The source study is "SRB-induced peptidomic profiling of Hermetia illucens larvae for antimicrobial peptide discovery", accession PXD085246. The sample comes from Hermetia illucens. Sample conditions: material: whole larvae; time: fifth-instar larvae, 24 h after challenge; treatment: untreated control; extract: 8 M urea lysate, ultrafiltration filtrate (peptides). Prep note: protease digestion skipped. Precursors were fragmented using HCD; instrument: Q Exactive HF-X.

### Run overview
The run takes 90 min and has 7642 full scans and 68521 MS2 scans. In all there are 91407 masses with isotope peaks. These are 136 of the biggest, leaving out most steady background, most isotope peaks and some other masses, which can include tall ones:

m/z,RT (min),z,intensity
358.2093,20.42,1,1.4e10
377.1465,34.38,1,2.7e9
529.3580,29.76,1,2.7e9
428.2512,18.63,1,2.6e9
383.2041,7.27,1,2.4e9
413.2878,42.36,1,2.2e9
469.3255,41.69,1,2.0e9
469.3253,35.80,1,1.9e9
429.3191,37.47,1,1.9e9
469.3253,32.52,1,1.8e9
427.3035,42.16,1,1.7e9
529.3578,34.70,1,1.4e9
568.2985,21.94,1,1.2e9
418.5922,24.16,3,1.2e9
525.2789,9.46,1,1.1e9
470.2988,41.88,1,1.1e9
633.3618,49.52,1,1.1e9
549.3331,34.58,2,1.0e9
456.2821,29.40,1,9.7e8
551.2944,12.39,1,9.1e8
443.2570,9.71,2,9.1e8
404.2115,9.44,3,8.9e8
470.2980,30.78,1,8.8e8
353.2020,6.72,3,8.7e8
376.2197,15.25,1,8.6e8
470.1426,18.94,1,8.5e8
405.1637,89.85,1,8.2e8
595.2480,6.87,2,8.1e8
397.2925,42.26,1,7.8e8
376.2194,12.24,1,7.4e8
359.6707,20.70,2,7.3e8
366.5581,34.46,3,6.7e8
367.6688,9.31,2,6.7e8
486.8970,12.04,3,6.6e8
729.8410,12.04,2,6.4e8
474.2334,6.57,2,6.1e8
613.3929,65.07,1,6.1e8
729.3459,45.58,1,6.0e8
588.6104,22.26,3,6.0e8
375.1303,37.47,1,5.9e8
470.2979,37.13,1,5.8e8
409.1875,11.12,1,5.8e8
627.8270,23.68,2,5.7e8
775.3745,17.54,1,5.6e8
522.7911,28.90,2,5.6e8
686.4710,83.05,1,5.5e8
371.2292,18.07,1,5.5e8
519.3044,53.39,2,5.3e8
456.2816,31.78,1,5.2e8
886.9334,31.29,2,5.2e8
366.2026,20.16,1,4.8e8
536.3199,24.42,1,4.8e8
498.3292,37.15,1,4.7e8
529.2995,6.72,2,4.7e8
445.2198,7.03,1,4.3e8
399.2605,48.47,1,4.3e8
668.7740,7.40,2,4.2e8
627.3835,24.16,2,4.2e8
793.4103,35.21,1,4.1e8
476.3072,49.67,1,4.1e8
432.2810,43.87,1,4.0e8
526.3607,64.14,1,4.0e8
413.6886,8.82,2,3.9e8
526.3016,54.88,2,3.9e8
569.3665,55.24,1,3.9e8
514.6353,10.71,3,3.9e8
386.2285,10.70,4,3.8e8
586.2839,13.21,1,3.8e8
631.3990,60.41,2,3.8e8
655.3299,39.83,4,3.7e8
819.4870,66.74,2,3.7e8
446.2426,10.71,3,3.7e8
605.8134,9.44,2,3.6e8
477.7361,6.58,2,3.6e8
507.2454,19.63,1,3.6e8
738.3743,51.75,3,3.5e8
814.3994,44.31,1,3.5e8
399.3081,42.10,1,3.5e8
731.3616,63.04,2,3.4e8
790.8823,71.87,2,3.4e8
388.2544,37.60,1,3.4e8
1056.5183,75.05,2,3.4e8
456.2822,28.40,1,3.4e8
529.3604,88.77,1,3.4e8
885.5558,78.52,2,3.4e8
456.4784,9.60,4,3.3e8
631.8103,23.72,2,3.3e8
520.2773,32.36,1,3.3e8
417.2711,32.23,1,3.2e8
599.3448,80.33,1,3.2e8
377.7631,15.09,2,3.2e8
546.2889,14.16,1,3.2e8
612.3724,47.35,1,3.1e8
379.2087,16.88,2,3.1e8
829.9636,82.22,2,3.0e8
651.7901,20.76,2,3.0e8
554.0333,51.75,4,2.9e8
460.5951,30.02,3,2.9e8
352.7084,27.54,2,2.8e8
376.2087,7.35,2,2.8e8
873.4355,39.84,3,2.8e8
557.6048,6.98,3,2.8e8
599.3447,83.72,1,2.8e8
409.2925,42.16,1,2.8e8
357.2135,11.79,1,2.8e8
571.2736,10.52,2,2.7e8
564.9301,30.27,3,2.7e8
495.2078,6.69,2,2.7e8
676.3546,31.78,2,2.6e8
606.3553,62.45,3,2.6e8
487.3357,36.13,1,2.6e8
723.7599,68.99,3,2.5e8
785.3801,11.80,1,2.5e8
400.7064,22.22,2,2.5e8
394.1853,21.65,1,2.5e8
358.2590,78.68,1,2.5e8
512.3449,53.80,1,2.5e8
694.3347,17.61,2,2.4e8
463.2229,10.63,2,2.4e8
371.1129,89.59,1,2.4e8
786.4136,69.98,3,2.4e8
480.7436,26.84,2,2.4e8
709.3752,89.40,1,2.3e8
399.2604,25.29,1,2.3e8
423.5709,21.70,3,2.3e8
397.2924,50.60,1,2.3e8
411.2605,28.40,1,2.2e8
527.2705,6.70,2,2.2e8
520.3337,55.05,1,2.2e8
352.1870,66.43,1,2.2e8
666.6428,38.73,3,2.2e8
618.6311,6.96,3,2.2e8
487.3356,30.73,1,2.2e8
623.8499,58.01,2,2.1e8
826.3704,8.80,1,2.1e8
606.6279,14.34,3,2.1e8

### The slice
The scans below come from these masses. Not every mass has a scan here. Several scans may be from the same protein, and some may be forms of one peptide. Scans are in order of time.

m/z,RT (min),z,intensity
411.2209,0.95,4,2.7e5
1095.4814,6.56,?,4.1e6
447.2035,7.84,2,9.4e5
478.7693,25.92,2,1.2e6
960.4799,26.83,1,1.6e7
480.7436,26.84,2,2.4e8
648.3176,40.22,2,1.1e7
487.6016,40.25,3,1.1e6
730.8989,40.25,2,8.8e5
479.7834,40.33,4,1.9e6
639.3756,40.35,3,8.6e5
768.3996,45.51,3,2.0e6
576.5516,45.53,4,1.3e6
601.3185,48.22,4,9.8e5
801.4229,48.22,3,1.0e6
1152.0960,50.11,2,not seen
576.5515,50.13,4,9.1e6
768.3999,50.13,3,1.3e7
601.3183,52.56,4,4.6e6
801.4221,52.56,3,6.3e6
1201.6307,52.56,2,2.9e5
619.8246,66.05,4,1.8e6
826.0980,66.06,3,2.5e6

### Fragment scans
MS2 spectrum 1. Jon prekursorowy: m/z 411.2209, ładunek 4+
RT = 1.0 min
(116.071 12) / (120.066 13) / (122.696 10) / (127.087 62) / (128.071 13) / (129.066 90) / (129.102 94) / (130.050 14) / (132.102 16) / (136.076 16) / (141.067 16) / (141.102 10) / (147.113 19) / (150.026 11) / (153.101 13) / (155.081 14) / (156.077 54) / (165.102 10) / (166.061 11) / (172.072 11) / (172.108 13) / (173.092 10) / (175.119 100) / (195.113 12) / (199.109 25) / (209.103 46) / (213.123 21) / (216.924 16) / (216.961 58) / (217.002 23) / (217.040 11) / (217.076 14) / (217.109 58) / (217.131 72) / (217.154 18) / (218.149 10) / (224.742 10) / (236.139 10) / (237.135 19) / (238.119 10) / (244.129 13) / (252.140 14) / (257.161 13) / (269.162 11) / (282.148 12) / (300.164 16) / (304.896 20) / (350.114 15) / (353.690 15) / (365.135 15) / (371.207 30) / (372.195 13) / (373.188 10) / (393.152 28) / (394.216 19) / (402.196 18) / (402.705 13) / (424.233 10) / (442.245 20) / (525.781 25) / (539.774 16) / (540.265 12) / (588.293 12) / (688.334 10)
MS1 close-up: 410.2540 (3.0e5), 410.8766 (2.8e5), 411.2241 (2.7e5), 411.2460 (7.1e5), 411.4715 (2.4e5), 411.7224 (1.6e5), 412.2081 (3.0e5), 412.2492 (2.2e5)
Ion assignments: no ion series assigned
Suggested sequence: none found

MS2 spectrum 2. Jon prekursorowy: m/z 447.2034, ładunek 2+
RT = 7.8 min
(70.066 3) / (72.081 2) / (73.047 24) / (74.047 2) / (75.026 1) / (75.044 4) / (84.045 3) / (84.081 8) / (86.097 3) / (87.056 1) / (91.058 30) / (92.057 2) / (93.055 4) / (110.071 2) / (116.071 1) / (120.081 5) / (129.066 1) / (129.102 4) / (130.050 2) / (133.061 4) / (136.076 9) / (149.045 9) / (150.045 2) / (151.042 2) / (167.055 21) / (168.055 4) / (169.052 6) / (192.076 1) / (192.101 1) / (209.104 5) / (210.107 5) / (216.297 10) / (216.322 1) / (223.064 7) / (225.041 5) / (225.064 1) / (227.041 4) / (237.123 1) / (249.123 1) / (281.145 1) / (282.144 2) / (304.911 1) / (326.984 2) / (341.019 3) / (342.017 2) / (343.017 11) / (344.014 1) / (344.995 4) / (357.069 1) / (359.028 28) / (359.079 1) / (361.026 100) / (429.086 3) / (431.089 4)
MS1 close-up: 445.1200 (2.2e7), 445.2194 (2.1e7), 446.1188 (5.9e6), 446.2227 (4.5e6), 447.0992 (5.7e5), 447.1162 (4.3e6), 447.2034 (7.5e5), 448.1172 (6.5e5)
Ion assignments: no ion series assigned
Suggested sequence: unknown

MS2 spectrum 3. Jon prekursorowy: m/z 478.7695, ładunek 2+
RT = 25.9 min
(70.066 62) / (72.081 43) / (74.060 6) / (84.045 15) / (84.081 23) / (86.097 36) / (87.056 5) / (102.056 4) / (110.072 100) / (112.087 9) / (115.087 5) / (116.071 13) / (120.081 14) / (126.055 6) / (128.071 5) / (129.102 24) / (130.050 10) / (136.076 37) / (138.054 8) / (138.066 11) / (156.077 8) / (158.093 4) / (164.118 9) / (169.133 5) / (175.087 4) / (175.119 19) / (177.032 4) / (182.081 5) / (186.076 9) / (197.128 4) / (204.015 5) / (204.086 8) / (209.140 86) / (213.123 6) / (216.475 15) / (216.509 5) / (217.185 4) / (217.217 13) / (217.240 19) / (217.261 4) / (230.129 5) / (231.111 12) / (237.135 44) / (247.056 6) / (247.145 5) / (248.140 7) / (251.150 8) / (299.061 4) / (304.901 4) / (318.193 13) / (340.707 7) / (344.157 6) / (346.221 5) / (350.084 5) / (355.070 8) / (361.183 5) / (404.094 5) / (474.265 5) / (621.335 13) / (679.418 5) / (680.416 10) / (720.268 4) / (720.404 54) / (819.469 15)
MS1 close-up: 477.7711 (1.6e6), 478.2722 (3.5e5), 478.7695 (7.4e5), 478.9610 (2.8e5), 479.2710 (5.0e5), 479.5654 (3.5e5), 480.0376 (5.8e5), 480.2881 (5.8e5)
Ion assignments: 175.119 y1 +R | 361.183 y3 +GE | 474.265 y4 +I | 621.335 y5 +F | 720.404 y6 +V | 819.469 y7 +V | 237.135 b2 +HV | 158.093 y1-NH3 | 344.157 y3-NH3 | 318.193 b3-H2O | 209.140 a2 | 247.145 int VF | 72.081 immonium V | 84.045 immonium E-H2O | 86.097 immonium L/I | 102.056 immonium E | 110.072 immonium H | 112.087 immonium R-NH3 | 120.081 immonium F
Suggested sequence: HVVFIGER
Match probability: 99%
Competing matches: none in contention
Protein: 40S ribosomal protein S7 (HERILL_LOCUS11349, A0A7R8UXB4)

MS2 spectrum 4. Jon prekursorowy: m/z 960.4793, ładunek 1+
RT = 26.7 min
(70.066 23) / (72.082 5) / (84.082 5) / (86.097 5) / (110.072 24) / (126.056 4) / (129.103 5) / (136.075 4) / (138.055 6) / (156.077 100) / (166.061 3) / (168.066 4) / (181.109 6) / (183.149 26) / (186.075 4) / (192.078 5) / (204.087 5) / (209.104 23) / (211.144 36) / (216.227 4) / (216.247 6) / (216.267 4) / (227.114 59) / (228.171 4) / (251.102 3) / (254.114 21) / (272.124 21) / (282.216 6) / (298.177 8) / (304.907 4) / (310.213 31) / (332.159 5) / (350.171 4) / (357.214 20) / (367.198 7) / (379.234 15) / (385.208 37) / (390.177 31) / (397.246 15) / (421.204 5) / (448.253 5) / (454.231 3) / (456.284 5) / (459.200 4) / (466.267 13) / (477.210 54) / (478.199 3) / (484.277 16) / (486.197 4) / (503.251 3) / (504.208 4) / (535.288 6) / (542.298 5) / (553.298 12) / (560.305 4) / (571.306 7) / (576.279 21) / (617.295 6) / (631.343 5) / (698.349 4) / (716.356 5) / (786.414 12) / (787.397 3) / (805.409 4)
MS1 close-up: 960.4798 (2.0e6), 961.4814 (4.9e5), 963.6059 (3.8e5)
Ion assignments: 156.077 y1 +H | 227.114 y2 +A | 390.177 y3 +Y | 477.210 y4 +S | 576.279 y5 +V | 786.414 y7 +PI | 272.124 b3 +SSP | 385.208 b4 +I | 484.277 b5 +V | 571.306 b6 +S | 805.409 b8 +YA | 209.104 y2-H2O | 459.200 y4-H2O | 367.198 b4-H2O | 466.267 b5-H2O | 553.298 b6-H2O | 716.356 b7-H2O | 787.397 b8-H2O | 357.214 a4 | 456.284 a5 | 183.149 int PI-CO | 211.144 int PI | 251.102 int SY | 298.177 int SPI | 310.213 int PIV | 332.159 int VSY-H2O | 350.171 int VSY | 397.246 int SPIV | 560.305 int PIVSY | 631.343 int PIVSYA | 70.066 immonium P | 72.082 immonium V | 86.097 immonium L/I | 110.072 immonium H | 136.075 immonium Y
Suggested sequence: SSPIVSYAH
Match probability: 99%
Competing matches: none in contention
Protein: Uncharacterized protein (HERILL_LOCUS7056, A0A7R8UP86)

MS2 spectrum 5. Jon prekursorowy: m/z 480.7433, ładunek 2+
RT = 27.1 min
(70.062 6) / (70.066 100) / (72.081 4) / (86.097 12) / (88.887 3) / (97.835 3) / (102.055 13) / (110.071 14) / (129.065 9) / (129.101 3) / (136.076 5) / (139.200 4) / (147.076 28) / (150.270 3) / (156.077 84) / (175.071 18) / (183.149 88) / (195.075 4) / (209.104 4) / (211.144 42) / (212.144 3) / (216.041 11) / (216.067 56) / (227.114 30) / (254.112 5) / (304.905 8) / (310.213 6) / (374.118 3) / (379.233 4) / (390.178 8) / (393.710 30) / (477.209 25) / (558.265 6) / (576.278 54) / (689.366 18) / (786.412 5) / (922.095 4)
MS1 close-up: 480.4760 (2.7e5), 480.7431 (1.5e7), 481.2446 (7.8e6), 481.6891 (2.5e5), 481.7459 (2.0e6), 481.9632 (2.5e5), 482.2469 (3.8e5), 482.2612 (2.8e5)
Same neutral mass as scan 4, in a different charge state and at about the same time. Recurring here: scan 4's y1, y2, y3, y4, y5 and y7.
Ion assignments: 156.077 y1 +H | 227.114 y2 +A | 390.178 y3 +Y | 477.209 y4 +S | 576.278 y5 +V | 689.366 y6 +I | 786.412 y7 +P | 393.710 y7^2+ | 175.071 b2 +SS | 209.104 y2-H2O | 558.265 y5-H2O | 254.112 b3-H2O | 147.076 a2 | 183.149 int PI-CO | 211.144 int PI | 310.213 int PIV | 70.066 immonium P | 72.081 immonium V | 86.097 immonium L/I | 110.071 immonium H | 136.076 immonium Y
Suggested sequence: SSPIVSYAH
Match probability: 99%
Competing matches: none in contention
Protein: Uncharacterized protein (HERILL_LOCUS7056, A0A7R8UP86)

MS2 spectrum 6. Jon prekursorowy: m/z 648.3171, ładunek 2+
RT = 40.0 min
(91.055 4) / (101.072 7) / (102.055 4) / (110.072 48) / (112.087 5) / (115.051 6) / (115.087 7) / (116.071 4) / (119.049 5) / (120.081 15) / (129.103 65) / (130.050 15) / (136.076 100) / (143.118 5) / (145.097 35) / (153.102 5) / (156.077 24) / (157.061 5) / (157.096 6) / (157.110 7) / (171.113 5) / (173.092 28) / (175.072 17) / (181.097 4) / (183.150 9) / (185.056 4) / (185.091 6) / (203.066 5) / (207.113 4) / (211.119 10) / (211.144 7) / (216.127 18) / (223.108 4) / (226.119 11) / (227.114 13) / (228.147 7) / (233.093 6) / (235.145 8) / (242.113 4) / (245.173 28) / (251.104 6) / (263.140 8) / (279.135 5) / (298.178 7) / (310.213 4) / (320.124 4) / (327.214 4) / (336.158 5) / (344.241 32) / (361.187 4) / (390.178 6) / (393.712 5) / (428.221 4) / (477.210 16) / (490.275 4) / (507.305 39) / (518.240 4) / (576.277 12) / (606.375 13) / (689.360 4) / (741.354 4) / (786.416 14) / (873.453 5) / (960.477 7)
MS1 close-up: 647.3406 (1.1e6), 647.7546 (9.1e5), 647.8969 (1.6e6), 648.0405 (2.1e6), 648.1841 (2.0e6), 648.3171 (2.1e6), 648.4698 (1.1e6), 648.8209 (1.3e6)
Relative to scan 5, the neutral mass is about 335.15 Da heavier. Shared peaks include that scan's y1, y2, y3, y4, y5, y6, y7 and y7^2+.
Ion assignments: 156.077 y1 +H | 227.114 y2 +A | 390.178 y3 +Y | 477.210 y4 +S | 576.277 y5 +V | 689.360 y6 +I | 786.416 y7 +P | 393.712 y7^2+ | 873.453 y8 +S | 960.477 y9 +S | 336.158 b3 +TSF | 428.221 y8-H2O^2+ | 298.178 int SPI | 310.213 int PIV | 110.072 immonium H | 120.081 immonium F | 136.076 immonium Y
Suggested sequence: TSFSSPIVSYAH
Match probability: 99%
Competing matches: none in contention
Protein: Uncharacterized protein (HERILL_LOCUS7056, A0A7R8UP86)

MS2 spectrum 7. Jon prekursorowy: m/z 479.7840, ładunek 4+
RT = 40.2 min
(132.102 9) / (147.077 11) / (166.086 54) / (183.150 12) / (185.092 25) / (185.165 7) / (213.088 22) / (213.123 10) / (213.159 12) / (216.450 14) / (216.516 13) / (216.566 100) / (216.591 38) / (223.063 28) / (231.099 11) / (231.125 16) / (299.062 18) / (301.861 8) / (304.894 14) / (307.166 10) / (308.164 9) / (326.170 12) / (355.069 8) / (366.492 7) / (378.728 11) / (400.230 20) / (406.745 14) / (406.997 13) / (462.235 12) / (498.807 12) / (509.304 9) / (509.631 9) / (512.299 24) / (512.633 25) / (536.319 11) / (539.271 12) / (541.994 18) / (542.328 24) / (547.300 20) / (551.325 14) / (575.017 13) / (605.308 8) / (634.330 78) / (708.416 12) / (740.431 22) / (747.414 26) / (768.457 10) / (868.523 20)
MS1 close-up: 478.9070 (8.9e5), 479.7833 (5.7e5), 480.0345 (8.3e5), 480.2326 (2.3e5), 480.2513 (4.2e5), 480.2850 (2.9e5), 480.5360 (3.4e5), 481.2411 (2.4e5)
Ion assignments: 166.086 y1 +F | 213.159 b2 +LV | 740.431 b6 | 868.523 b7 +K | 498.807 b8^2+ +K | 708.416 b12^2+ | 551.325 b14^3+ +HV | 185.165 a2
Suggested sequence: LVRELEKKFSGKHVVF
Match probability: 90%
Competing matches: none in contention
Protein: 40S ribosomal protein S7 (HERILL_LOCUS11349, A0A7R8UXB4)

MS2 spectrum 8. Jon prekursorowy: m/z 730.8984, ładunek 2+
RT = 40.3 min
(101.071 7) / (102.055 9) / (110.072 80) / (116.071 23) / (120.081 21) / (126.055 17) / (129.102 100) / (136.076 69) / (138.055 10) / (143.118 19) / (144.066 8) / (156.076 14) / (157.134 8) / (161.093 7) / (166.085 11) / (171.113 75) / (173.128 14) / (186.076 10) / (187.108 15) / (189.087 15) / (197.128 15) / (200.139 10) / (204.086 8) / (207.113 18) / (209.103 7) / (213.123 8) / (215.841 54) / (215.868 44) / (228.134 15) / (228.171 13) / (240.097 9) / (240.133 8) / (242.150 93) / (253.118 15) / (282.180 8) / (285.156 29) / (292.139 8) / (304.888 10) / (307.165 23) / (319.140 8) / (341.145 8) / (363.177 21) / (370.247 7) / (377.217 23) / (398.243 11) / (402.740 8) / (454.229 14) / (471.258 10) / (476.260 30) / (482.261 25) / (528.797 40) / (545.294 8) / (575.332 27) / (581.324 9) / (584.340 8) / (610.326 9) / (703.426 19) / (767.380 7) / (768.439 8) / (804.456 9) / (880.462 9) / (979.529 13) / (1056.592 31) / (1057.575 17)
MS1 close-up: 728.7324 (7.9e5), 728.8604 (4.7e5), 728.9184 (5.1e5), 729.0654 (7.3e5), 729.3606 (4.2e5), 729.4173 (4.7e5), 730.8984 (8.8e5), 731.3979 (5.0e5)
Ion assignments: 166.085 y1 +F | 253.118 y2 +S | 482.261 y4 +KT | 581.324 y5 +V | 1056.592 y10 | 528.797 y10^2+ | 610.326 y11^2+ +Y | 171.113 b2 +VA | 242.150 b3 +A | 767.380 b8 | 880.462 b9 +I | 979.529 b10 +V | 471.258 y9-H2O^2+ | 143.118 a2 | 161.093 int TS-CO | 189.087 int TS | 209.103 int HA | 228.171 int VK | 292.139 int PGH | 363.177 int PGHA | 476.260 int PGHAI | 575.332 int PGHAIV | 110.072 immonium H | 120.081 immonium F | 136.076 immonium Y
Suggested sequence: VAAYPGHAIVKTSF
Match probability: 99%
Competing matches: none in contention
Protein: Uncharacterized protein (HERILL_LOCUS7056, A0A7R8UP86)

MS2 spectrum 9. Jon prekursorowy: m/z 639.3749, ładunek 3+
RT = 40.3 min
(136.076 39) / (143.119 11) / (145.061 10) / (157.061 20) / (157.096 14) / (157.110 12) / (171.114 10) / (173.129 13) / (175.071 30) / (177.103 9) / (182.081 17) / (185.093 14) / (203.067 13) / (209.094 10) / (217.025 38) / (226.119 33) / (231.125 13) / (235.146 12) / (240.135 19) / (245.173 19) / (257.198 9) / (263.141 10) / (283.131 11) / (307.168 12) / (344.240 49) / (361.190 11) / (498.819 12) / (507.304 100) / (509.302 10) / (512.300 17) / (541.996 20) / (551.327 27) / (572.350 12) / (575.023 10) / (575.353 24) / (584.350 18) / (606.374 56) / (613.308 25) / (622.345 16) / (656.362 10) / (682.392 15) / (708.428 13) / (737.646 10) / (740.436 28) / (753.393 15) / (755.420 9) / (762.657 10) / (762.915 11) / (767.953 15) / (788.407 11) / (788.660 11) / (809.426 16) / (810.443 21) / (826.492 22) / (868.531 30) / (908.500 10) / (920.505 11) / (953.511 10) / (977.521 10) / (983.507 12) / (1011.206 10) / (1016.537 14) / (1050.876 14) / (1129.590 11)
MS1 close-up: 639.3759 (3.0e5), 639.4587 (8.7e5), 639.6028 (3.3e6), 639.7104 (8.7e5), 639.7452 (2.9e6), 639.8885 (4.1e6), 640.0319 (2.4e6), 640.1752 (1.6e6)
Same neutral mass as scan 7, in a different charge state and at about the same time. Shared peaks include scan 7's b6, b7, b8^2+ and b12^2+.
Ion assignments: 920.505 y8 | 740.436 b6 | 868.531 b7 +K | 498.819 b8^2+ +K | 572.350 b9^2+ +F | 708.428 b12^2+ +SGK | 826.492 b14^2+ +HV | 755.420 y7-H2O | 767.953 b13-H2O^2+
Suggested sequence: LVRELEKKFSGKHVVF
Match probability: 90%
Competing matches: none in contention
Protein: 40S ribosomal protein S7 (HERILL_LOCUS11349, A0A7R8UXB4)

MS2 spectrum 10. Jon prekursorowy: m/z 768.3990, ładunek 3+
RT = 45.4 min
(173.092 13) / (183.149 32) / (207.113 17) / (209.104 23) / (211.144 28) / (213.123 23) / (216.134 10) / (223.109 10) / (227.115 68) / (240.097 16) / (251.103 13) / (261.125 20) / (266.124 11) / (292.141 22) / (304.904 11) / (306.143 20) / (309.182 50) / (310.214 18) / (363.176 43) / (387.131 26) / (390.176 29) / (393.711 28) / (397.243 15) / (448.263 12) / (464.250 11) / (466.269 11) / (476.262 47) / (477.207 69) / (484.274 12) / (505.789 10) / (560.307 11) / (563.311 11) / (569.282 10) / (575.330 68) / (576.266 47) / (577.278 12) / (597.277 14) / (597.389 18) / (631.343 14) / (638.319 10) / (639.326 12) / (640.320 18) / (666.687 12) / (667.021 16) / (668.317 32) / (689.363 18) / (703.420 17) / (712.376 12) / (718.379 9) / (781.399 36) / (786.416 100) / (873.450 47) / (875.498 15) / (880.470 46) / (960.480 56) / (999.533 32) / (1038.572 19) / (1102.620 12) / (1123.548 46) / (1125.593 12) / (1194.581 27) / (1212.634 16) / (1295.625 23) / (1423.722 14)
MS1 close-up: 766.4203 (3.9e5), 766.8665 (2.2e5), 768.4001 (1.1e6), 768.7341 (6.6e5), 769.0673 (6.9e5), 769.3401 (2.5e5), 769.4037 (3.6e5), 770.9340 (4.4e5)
Relative to scan 6, the neutral mass is about 1007.56 Da heavier. Recurring here: scan 6's y2, y3, y4, y6, y7, y7^2+, y8 and y9.
Ion assignments: 227.115 y2 +AH | 390.176 y3 +Y | 477.207 y4 +S | 689.363 y6 +IV | 786.416 y7 +P | 393.711 y7^2+ | 873.450 y8 +S | 960.480 y9 +S | 1194.581 y11 +SF | 1295.625 y12 +T | 1423.722 y13 +K | 999.533 y19^2+ | 666.687 y19^3+ | 306.143 b3 +AAY | 597.277 b6 +PGH | 668.317 b7 +A | 781.399 b8 +I | 880.470 b9 +V | 209.104 y2-H2O | 569.282 a6 | 640.320 a7 | 183.149 int PI-CO | 211.144 int PI | 223.109 int SY-CO | 251.103 int SY | 261.125 int YP | 266.124 int GHA | 292.141 int PGH | 310.214 int PIV | 363.176 int PGHA | 397.243 int SPIV | 464.250 int KTSF | 476.262 int PGHAI | 560.307 int PIVSY | 575.330 int PGHAIV | 631.343 int PIVSYA | 667.021 y19^3+ isotope
Suggested sequence: AAYPGHAIVKTSFSSPIVSYAH
Match probability: 99%
Competing matches: none in contention
Protein: Uncharacterized protein (HERILL_LOCUS7056, A0A7R8UP86)

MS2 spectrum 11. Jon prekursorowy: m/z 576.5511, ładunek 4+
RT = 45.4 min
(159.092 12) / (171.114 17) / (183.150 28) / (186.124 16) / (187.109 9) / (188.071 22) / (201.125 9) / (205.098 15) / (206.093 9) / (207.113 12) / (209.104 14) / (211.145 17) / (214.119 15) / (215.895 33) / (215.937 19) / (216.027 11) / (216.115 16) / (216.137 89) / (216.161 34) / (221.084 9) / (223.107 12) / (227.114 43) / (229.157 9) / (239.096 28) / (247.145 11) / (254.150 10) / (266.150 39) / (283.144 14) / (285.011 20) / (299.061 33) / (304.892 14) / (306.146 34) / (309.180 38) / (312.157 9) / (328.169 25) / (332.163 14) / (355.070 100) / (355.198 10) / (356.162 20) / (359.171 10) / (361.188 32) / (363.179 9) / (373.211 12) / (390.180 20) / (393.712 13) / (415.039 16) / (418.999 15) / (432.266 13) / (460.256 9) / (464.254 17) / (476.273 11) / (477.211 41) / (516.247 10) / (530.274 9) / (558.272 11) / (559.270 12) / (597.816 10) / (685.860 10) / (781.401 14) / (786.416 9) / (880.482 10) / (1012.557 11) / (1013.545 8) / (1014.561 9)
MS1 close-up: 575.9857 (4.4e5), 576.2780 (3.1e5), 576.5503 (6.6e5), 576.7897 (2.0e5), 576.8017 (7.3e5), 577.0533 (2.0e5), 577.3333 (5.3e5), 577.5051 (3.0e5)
Same neutral mass as scan 10, in a different charge state and at about the same time. Recurring here: that scan's b3, b8, y2, y3, y4, y7 and y7^2+.
Ion assignments: 227.114 y2 +AH | 390.180 y3 +Y | 477.211 y4 +S | 786.416 y7 +PIV | 393.712 y7^2+ | 306.146 b3 +AAY | 781.401 b8 | 209.104 y2-H2O | 558.272 y5-H2O
Suggested sequence: AAYPGHAIVKTSFSSPIVSYAH
Match probability: 90%
Competing matches: none in contention
Protein: Uncharacterized protein (HERILL_LOCUS7056, A0A7R8UP86)

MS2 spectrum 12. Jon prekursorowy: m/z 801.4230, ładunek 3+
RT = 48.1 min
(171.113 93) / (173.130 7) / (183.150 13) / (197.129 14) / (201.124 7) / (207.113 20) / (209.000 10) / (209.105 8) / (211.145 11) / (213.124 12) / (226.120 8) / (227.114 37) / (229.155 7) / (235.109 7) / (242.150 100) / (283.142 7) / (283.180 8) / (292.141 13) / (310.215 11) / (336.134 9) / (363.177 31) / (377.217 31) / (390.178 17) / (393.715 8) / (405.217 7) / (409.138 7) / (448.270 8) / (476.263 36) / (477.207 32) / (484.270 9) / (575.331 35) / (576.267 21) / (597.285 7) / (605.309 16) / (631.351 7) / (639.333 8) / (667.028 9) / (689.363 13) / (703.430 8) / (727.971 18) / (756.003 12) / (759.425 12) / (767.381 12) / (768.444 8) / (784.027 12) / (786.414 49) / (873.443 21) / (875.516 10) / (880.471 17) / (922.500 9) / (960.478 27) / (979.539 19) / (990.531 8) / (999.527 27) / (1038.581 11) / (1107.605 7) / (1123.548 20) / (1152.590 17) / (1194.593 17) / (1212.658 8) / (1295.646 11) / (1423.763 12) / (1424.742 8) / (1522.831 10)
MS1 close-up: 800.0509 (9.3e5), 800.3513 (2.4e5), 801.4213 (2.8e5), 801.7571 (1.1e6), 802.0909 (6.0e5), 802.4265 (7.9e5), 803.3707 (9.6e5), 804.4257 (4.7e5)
Compared with scan 11, this peptide measures about 99.07 Da heavier. Recurring here: that scan's y2, y3, y4, y7 and y7^2+. Moved by the same mass: scan 11's b3 to 405.217 (b4 here), b8 to 880.471 (b9 here).
Ion assignments: 227.114 y2 +AH | 390.178 y3 +Y | 477.207 y4 +S | 689.363 y6 +IV | 786.414 y7 +P | 393.715 y7^2+ | 873.443 y8 +S | 960.478 y9 +S | 1194.593 y11 +SF | 1295.646 y12 +T | 922.500 y17^2+ | 999.527 y19^2+ +PG | 171.113 b2 +VA | 242.150 b3 +A | 405.217 b4 +Y | 767.381 b8 | 880.471 b9 +I | 979.539 b10 +V | 209.105 y2-H2O | 990.531 y19-H2O^2+ | 377.217 a4 | 183.150 int PI-CO | 207.113 int AY-CO | 211.145 int PI | 235.109 int AY | 292.141 int PGH | 310.215 int PIV | 363.177 int PGHA | 476.263 int PGHAI | 575.331 int PGHAIV | 631.351 int PIVSYA
Suggested sequence: VAAYPGHAIVKTSFSSPIVSYAH
Match probability: 99%
Competing matches: none in contention
Protein: Uncharacterized protein (HERILL_LOCUS7056, A0A7R8UP86)

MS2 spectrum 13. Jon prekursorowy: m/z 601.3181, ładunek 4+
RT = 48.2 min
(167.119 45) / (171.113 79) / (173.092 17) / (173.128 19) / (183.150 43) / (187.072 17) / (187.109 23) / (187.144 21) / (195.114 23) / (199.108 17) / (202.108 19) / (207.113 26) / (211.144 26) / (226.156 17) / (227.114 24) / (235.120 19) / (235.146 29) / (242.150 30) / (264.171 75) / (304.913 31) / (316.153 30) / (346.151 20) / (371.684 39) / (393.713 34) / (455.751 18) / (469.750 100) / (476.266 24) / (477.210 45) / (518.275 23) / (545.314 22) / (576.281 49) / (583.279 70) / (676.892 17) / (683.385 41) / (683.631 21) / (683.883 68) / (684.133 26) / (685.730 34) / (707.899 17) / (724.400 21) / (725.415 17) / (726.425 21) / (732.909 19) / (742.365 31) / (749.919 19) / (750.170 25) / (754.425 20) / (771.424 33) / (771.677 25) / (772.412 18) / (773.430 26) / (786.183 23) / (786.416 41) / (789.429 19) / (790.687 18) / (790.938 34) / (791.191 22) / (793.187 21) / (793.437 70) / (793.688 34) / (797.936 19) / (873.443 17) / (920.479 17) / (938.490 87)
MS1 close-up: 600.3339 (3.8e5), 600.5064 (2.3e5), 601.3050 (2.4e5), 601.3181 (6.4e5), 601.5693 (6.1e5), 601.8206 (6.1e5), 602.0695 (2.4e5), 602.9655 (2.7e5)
The same neutral mass as scan 12, in a different charge state and at about the same time. Recurring here: that scan's b2, b3, y2, y4, y7, y7^2+ and y8.
Ion assignments: 227.114 y2 +AH | 477.210 y4 +SY | 576.281 y5 +V | 786.416 y7 +PI | 393.713 y7^2+ | 873.443 y8 +S | 171.113 b2 +VA | 242.150 b3 +A | 545.314 b11-H2O^2+
Suggested sequence: VAAYPGHAIVKTSFSSPIVSYAH
Match probability: 90%
Competing matches: none in contention
Protein: Uncharacterized protein (HERILL_LOCUS7056, A0A7R8UP86)

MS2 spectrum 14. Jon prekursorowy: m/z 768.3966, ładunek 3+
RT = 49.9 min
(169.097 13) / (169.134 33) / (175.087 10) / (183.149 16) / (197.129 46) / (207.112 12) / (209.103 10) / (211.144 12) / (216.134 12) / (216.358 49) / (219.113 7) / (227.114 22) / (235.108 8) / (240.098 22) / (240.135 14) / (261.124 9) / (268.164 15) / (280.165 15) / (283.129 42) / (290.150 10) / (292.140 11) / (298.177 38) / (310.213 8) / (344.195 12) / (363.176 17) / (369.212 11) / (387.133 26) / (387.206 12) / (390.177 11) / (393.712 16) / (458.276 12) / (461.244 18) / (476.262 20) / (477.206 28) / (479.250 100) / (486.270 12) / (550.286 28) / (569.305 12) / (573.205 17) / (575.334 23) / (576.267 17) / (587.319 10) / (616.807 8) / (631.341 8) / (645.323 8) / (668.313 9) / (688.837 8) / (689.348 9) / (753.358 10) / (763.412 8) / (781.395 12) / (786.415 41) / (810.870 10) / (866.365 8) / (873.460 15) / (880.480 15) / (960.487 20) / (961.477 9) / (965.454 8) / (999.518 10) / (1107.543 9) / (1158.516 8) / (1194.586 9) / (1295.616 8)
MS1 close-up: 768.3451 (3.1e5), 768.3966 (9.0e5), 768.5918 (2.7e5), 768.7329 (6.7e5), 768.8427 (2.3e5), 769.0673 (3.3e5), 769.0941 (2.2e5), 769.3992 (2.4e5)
The same precursor as scan 10, but 4 min later. The peaks in common include scan 10's y4, y7, y7^2+, y8, y9, y11, y12 and y19^2+.
Ion assignments: 227.114 y2 +AH | 390.177 y3 +Y | 477.206 y4 +S | 576.267 y5 +V | 786.415 y7 +PI | 393.712 y7^2+ | 873.460 y8 +S | 960.487 y9 +S | 1107.543 y10 +F | 1194.586 y11 +S | 1295.616 y12 +T | 999.518 y19^2+ | 668.313 b7 | 781.395 b8 +I | 880.480 b9 +V | 209.103 y2-H2O | 280.165 int SPI-H2O | 292.140 int PGH | 298.177 int SPI | 310.213 int PIV | 363.176 int PGHA | 476.262 int PGHAI | 631.341 int PIVSYA
Suggested sequence: AAYPGHAIVKTSFSSPIVSYAH
Match probability: 99%
Competing matches: none in contention
Protein: Uncharacterized protein (HERILL_LOCUS7056, A0A7R8UP86)

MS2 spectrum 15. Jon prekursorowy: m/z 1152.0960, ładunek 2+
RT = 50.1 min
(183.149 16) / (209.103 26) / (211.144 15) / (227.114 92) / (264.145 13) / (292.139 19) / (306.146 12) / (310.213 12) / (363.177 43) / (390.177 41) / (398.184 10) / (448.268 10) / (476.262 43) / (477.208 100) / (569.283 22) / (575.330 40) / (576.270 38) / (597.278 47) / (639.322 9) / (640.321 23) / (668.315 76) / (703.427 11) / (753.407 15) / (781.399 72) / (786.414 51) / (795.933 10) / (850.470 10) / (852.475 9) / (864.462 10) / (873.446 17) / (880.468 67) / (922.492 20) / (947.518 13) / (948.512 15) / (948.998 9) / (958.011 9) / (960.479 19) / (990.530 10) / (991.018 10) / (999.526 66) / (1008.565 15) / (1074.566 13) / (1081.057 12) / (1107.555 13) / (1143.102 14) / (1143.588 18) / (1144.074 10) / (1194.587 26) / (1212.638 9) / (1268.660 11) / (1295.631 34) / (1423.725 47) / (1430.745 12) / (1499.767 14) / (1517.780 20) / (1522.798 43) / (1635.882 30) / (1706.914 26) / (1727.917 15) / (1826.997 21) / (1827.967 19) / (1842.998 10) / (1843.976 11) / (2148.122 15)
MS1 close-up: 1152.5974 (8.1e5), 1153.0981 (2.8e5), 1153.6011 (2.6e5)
Same neutral mass as scan 11, in a different charge state, but 5 min later. Recurring here: that scan's b3, b8, y2, y3, y4 and y7.
Ion assignments: 227.114 y2 +AH | 390.177 y3 +Y | 477.208 y4 +S | 786.414 y7 +PIV | 873.446 y8 +S | 960.479 y9 +S | 1107.555 y10 +F | 1194.587 y11 +S | 1295.631 y12 +T | 1423.725 y13 +K | 1522.798 y14 +V | 1635.882 y15 +I | 1706.914 y16 +A | 1843.976 y17 +H | 922.492 y17^2+ | 999.526 y19^2+ +PG | 1081.057 y20^2+ +Y | 306.146 b3 +AAY | 597.278 b6 +PGH | 668.315 b7 +A | 781.399 b8 +I | 880.468 b9 +V | 1008.565 b10 +K | 1430.745 b14 | 1517.780 b15 +S | 1727.917 b17 +PI | 864.462 b17^2+ | 1826.997 b18 +V | 2148.122 b21 +SYA | 1074.566 b21^2+ | 209.103 y2-H2O | 639.322 y12-H2O^2+ | 990.530 y19-H2O^2+ | 991.018 y19-NH3^2+ | 1499.767 b15-H2O | 948.512 b19-H2O^2+ | 948.998 b19-NH3^2+ | 569.283 a6 | 640.321 a7 | 753.407 a8 | 852.475 a9 | 1143.102 p-H2O^2+ | 1143.588 p-NH3^2+ | 183.149 int PI-CO | 211.144 int PI | 292.139 int PGH | 310.213 int PIV | 363.177 int PGHA | 476.262 int PGHAI | 575.330 int PGHAIV
Suggested sequence: AAYPGHAIVKTSFSSPIVSYAH
Match probability: 99%
Competing matches: none in contention
Protein: Uncharacterized protein (HERILL_LOCUS7056, A0A7R8UP86)

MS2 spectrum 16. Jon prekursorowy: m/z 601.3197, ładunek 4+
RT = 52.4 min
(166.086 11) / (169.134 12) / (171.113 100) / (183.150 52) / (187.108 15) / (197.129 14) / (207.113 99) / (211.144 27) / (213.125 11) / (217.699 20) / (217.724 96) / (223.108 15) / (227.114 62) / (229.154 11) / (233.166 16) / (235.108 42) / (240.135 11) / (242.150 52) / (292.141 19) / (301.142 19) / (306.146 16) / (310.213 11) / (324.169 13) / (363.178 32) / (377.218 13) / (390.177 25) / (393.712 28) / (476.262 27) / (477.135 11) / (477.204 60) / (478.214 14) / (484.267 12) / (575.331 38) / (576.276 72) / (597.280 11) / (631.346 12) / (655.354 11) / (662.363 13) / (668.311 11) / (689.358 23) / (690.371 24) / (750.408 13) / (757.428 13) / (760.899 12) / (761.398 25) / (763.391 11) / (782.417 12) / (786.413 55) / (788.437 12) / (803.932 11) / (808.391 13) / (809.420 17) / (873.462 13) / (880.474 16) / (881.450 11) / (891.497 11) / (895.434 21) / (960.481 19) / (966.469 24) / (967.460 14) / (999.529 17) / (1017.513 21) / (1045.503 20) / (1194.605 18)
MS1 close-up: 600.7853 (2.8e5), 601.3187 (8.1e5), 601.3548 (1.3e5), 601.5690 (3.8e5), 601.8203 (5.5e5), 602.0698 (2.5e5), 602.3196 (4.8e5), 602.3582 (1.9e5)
Same neutral mass as scan 12, at another charge, but 4 min later. Shared peaks include scan 12's y2, y3, y4, y6, y7, y7^2+, y9 and y19^2+.
Ion assignments: 227.114 y2 +AH | 390.177 y3 +Y | 477.204 y4 +S | 576.276 y5 +V | 689.358 y6 +I | 786.413 y7 +P | 393.712 y7^2+ | 960.481 y9 +SS | 999.529 y19^2+ | 171.113 b2 +VA | 242.150 b3 +A | 880.474 b9 | 292.141 int PGH | 306.146 int AAY | 310.213 int PIV | 363.178 int PGHA | 476.262 int PGHAI | 575.331 int PGHAIV | 631.346 int PIVSYA
Suggested sequence: VAAYPGHAIVKTSFSSPIVSYAH
Match probability: 99%
Competing matches: none in contention
Protein: Uncharacterized protein (HERILL_LOCUS7056, A0A7R8UP86)

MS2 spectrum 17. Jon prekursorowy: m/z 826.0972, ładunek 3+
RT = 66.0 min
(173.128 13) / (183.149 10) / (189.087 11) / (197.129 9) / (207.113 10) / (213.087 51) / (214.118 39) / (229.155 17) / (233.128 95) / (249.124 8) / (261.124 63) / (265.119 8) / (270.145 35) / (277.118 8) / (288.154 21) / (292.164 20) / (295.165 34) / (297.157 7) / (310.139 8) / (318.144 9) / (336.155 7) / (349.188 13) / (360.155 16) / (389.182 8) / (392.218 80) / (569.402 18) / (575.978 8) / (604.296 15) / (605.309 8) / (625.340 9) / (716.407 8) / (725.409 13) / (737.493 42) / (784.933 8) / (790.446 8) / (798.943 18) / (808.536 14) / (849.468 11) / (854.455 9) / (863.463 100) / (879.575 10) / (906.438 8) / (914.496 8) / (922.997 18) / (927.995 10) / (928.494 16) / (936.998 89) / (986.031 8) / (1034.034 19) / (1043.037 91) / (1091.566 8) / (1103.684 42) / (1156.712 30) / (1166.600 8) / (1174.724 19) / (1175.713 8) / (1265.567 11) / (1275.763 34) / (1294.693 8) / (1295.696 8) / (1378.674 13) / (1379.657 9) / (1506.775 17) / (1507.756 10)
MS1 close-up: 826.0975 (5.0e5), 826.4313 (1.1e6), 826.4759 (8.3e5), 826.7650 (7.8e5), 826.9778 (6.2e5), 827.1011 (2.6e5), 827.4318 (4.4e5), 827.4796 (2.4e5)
Ion assignments: 295.165 y2 +YL | 392.218 y3 +P | 604.296 y5 +PD | 189.087 b2 +TS | 288.154 b3 +V | 725.409 b13^2+ | 798.943 b14^2+ +F | 863.463 b15^2+ +E | 936.998 b16^2+ +F | 1043.037 b18^2+ +PD | 1091.566 b19^2+ +P | 270.145 b3-H2O | 716.407 b13-H2O^2+ | 854.455 b15-H2O^2+ | 927.995 b16-H2O^2+ | 928.494 b16-NH3^2+ | 1034.034 b18-H2O^2+ | 213.087 int PD | 233.128 int PY-CO | 249.124 int TF | 261.124 int PY | 277.118 int FE | 292.164 int YK | 310.139 int PDP | 360.155 int FPD
Suggested sequence: TSVYKKLTGRDVTFEFPDPYL
Match probability: 90%
Competing matches: none in contention
Protein: 40S ribosomal protein S7 (HERILL_LOCUS11349, A0A7R8UXB4)

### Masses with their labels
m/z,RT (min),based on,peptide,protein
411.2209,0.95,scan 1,not assigned,-
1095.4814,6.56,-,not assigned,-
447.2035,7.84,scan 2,not assigned,-
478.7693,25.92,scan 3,HVVFIGER,40S ribosomal protein S7 (A0A7R8UXB4)
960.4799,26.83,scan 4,SSPIVSYAH,Uncharacterized protein (A0A7R8UP86)
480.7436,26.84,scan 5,SSPIVSYAH,Uncharacterized protein (A0A7R8UP86)
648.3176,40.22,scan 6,TSFSSPIVSYAH,Uncharacterized protein (A0A7R8UP86)
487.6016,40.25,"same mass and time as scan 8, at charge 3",VAAYPGHAIVKTSF,Uncharacterized protein (A0A7R8UP86)
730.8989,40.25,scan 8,VAAYPGHAIVKTSF,Uncharacterized protein (A0A7R8UP86)
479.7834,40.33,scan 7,LVRELEKKFSGKHVVF,40S ribosomal protein S7 (A0A7R8UXB4)
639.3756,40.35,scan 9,LVRELEKKFSGKHVVF,40S ribosomal protein S7 (A0A7R8UXB4)
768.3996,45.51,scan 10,AAYPGHAIVKTSFSSPIVSYAH,Uncharacterized protein (A0A7R8UP86)
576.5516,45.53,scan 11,AAYPGHAIVKTSFSSPIVSYAH,Uncharacterized protein (A0A7R8UP86)
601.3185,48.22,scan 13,VAAYPGHAIVKTSFSSPIVSYAH,Uncharacterized protein (A0A7R8UP86)
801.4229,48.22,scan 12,VAAYPGHAIVKTSFSSPIVSYAH,Uncharacterized protein (A0A7R8UP86)
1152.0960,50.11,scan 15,AAYPGHAIVKTSFSSPIVSYAH,Uncharacterized protein (A0A7R8UP86)
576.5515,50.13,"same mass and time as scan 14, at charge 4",AAYPGHAIVKTSFSSPIVSYAH,Uncharacterized protein (A0A7R8UP86)
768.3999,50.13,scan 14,AAYPGHAIVKTSFSSPIVSYAH,Uncharacterized protein (A0A7R8UP86)
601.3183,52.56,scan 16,VAAYPGHAIVKTSFSSPIVSYAH,Uncharacterized protein (A0A7R8UP86)
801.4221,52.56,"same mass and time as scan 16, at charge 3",VAAYPGHAIVKTSFSSPIVSYAH,Uncharacterized protein (A0A7R8UP86)
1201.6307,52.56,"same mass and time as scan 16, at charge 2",VAAYPGHAIVKTSFSSPIVSYAH,Uncharacterized protein (A0A7R8UP86)
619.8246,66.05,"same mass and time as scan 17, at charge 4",TSVYKKLTGRDVTFEFPDPYL,40S ribosomal protein S7 (A0A7R8UXB4)
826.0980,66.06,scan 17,TSVYKKLTGRDVTFEFPDPYL,40S ribosomal protein S7 (A0A7R8UXB4)

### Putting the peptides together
- Scans 3, 7, 9 and 17: 3 peptides of 40S ribosomal protein S7 (HERILL_LOCUS11349, A0A7R8UXB4). These scans cover residues 141-160 and 236-256 of its 256 residues.
- Scans 4, 5, 6, 8, 10, 11, 12, 13, 14, 15 and 16: 5 peptides of Uncharacterized protein (HERILL_LOCUS7056, A0A7R8UP86). These scans cover residues 182-204 of its 204 residues.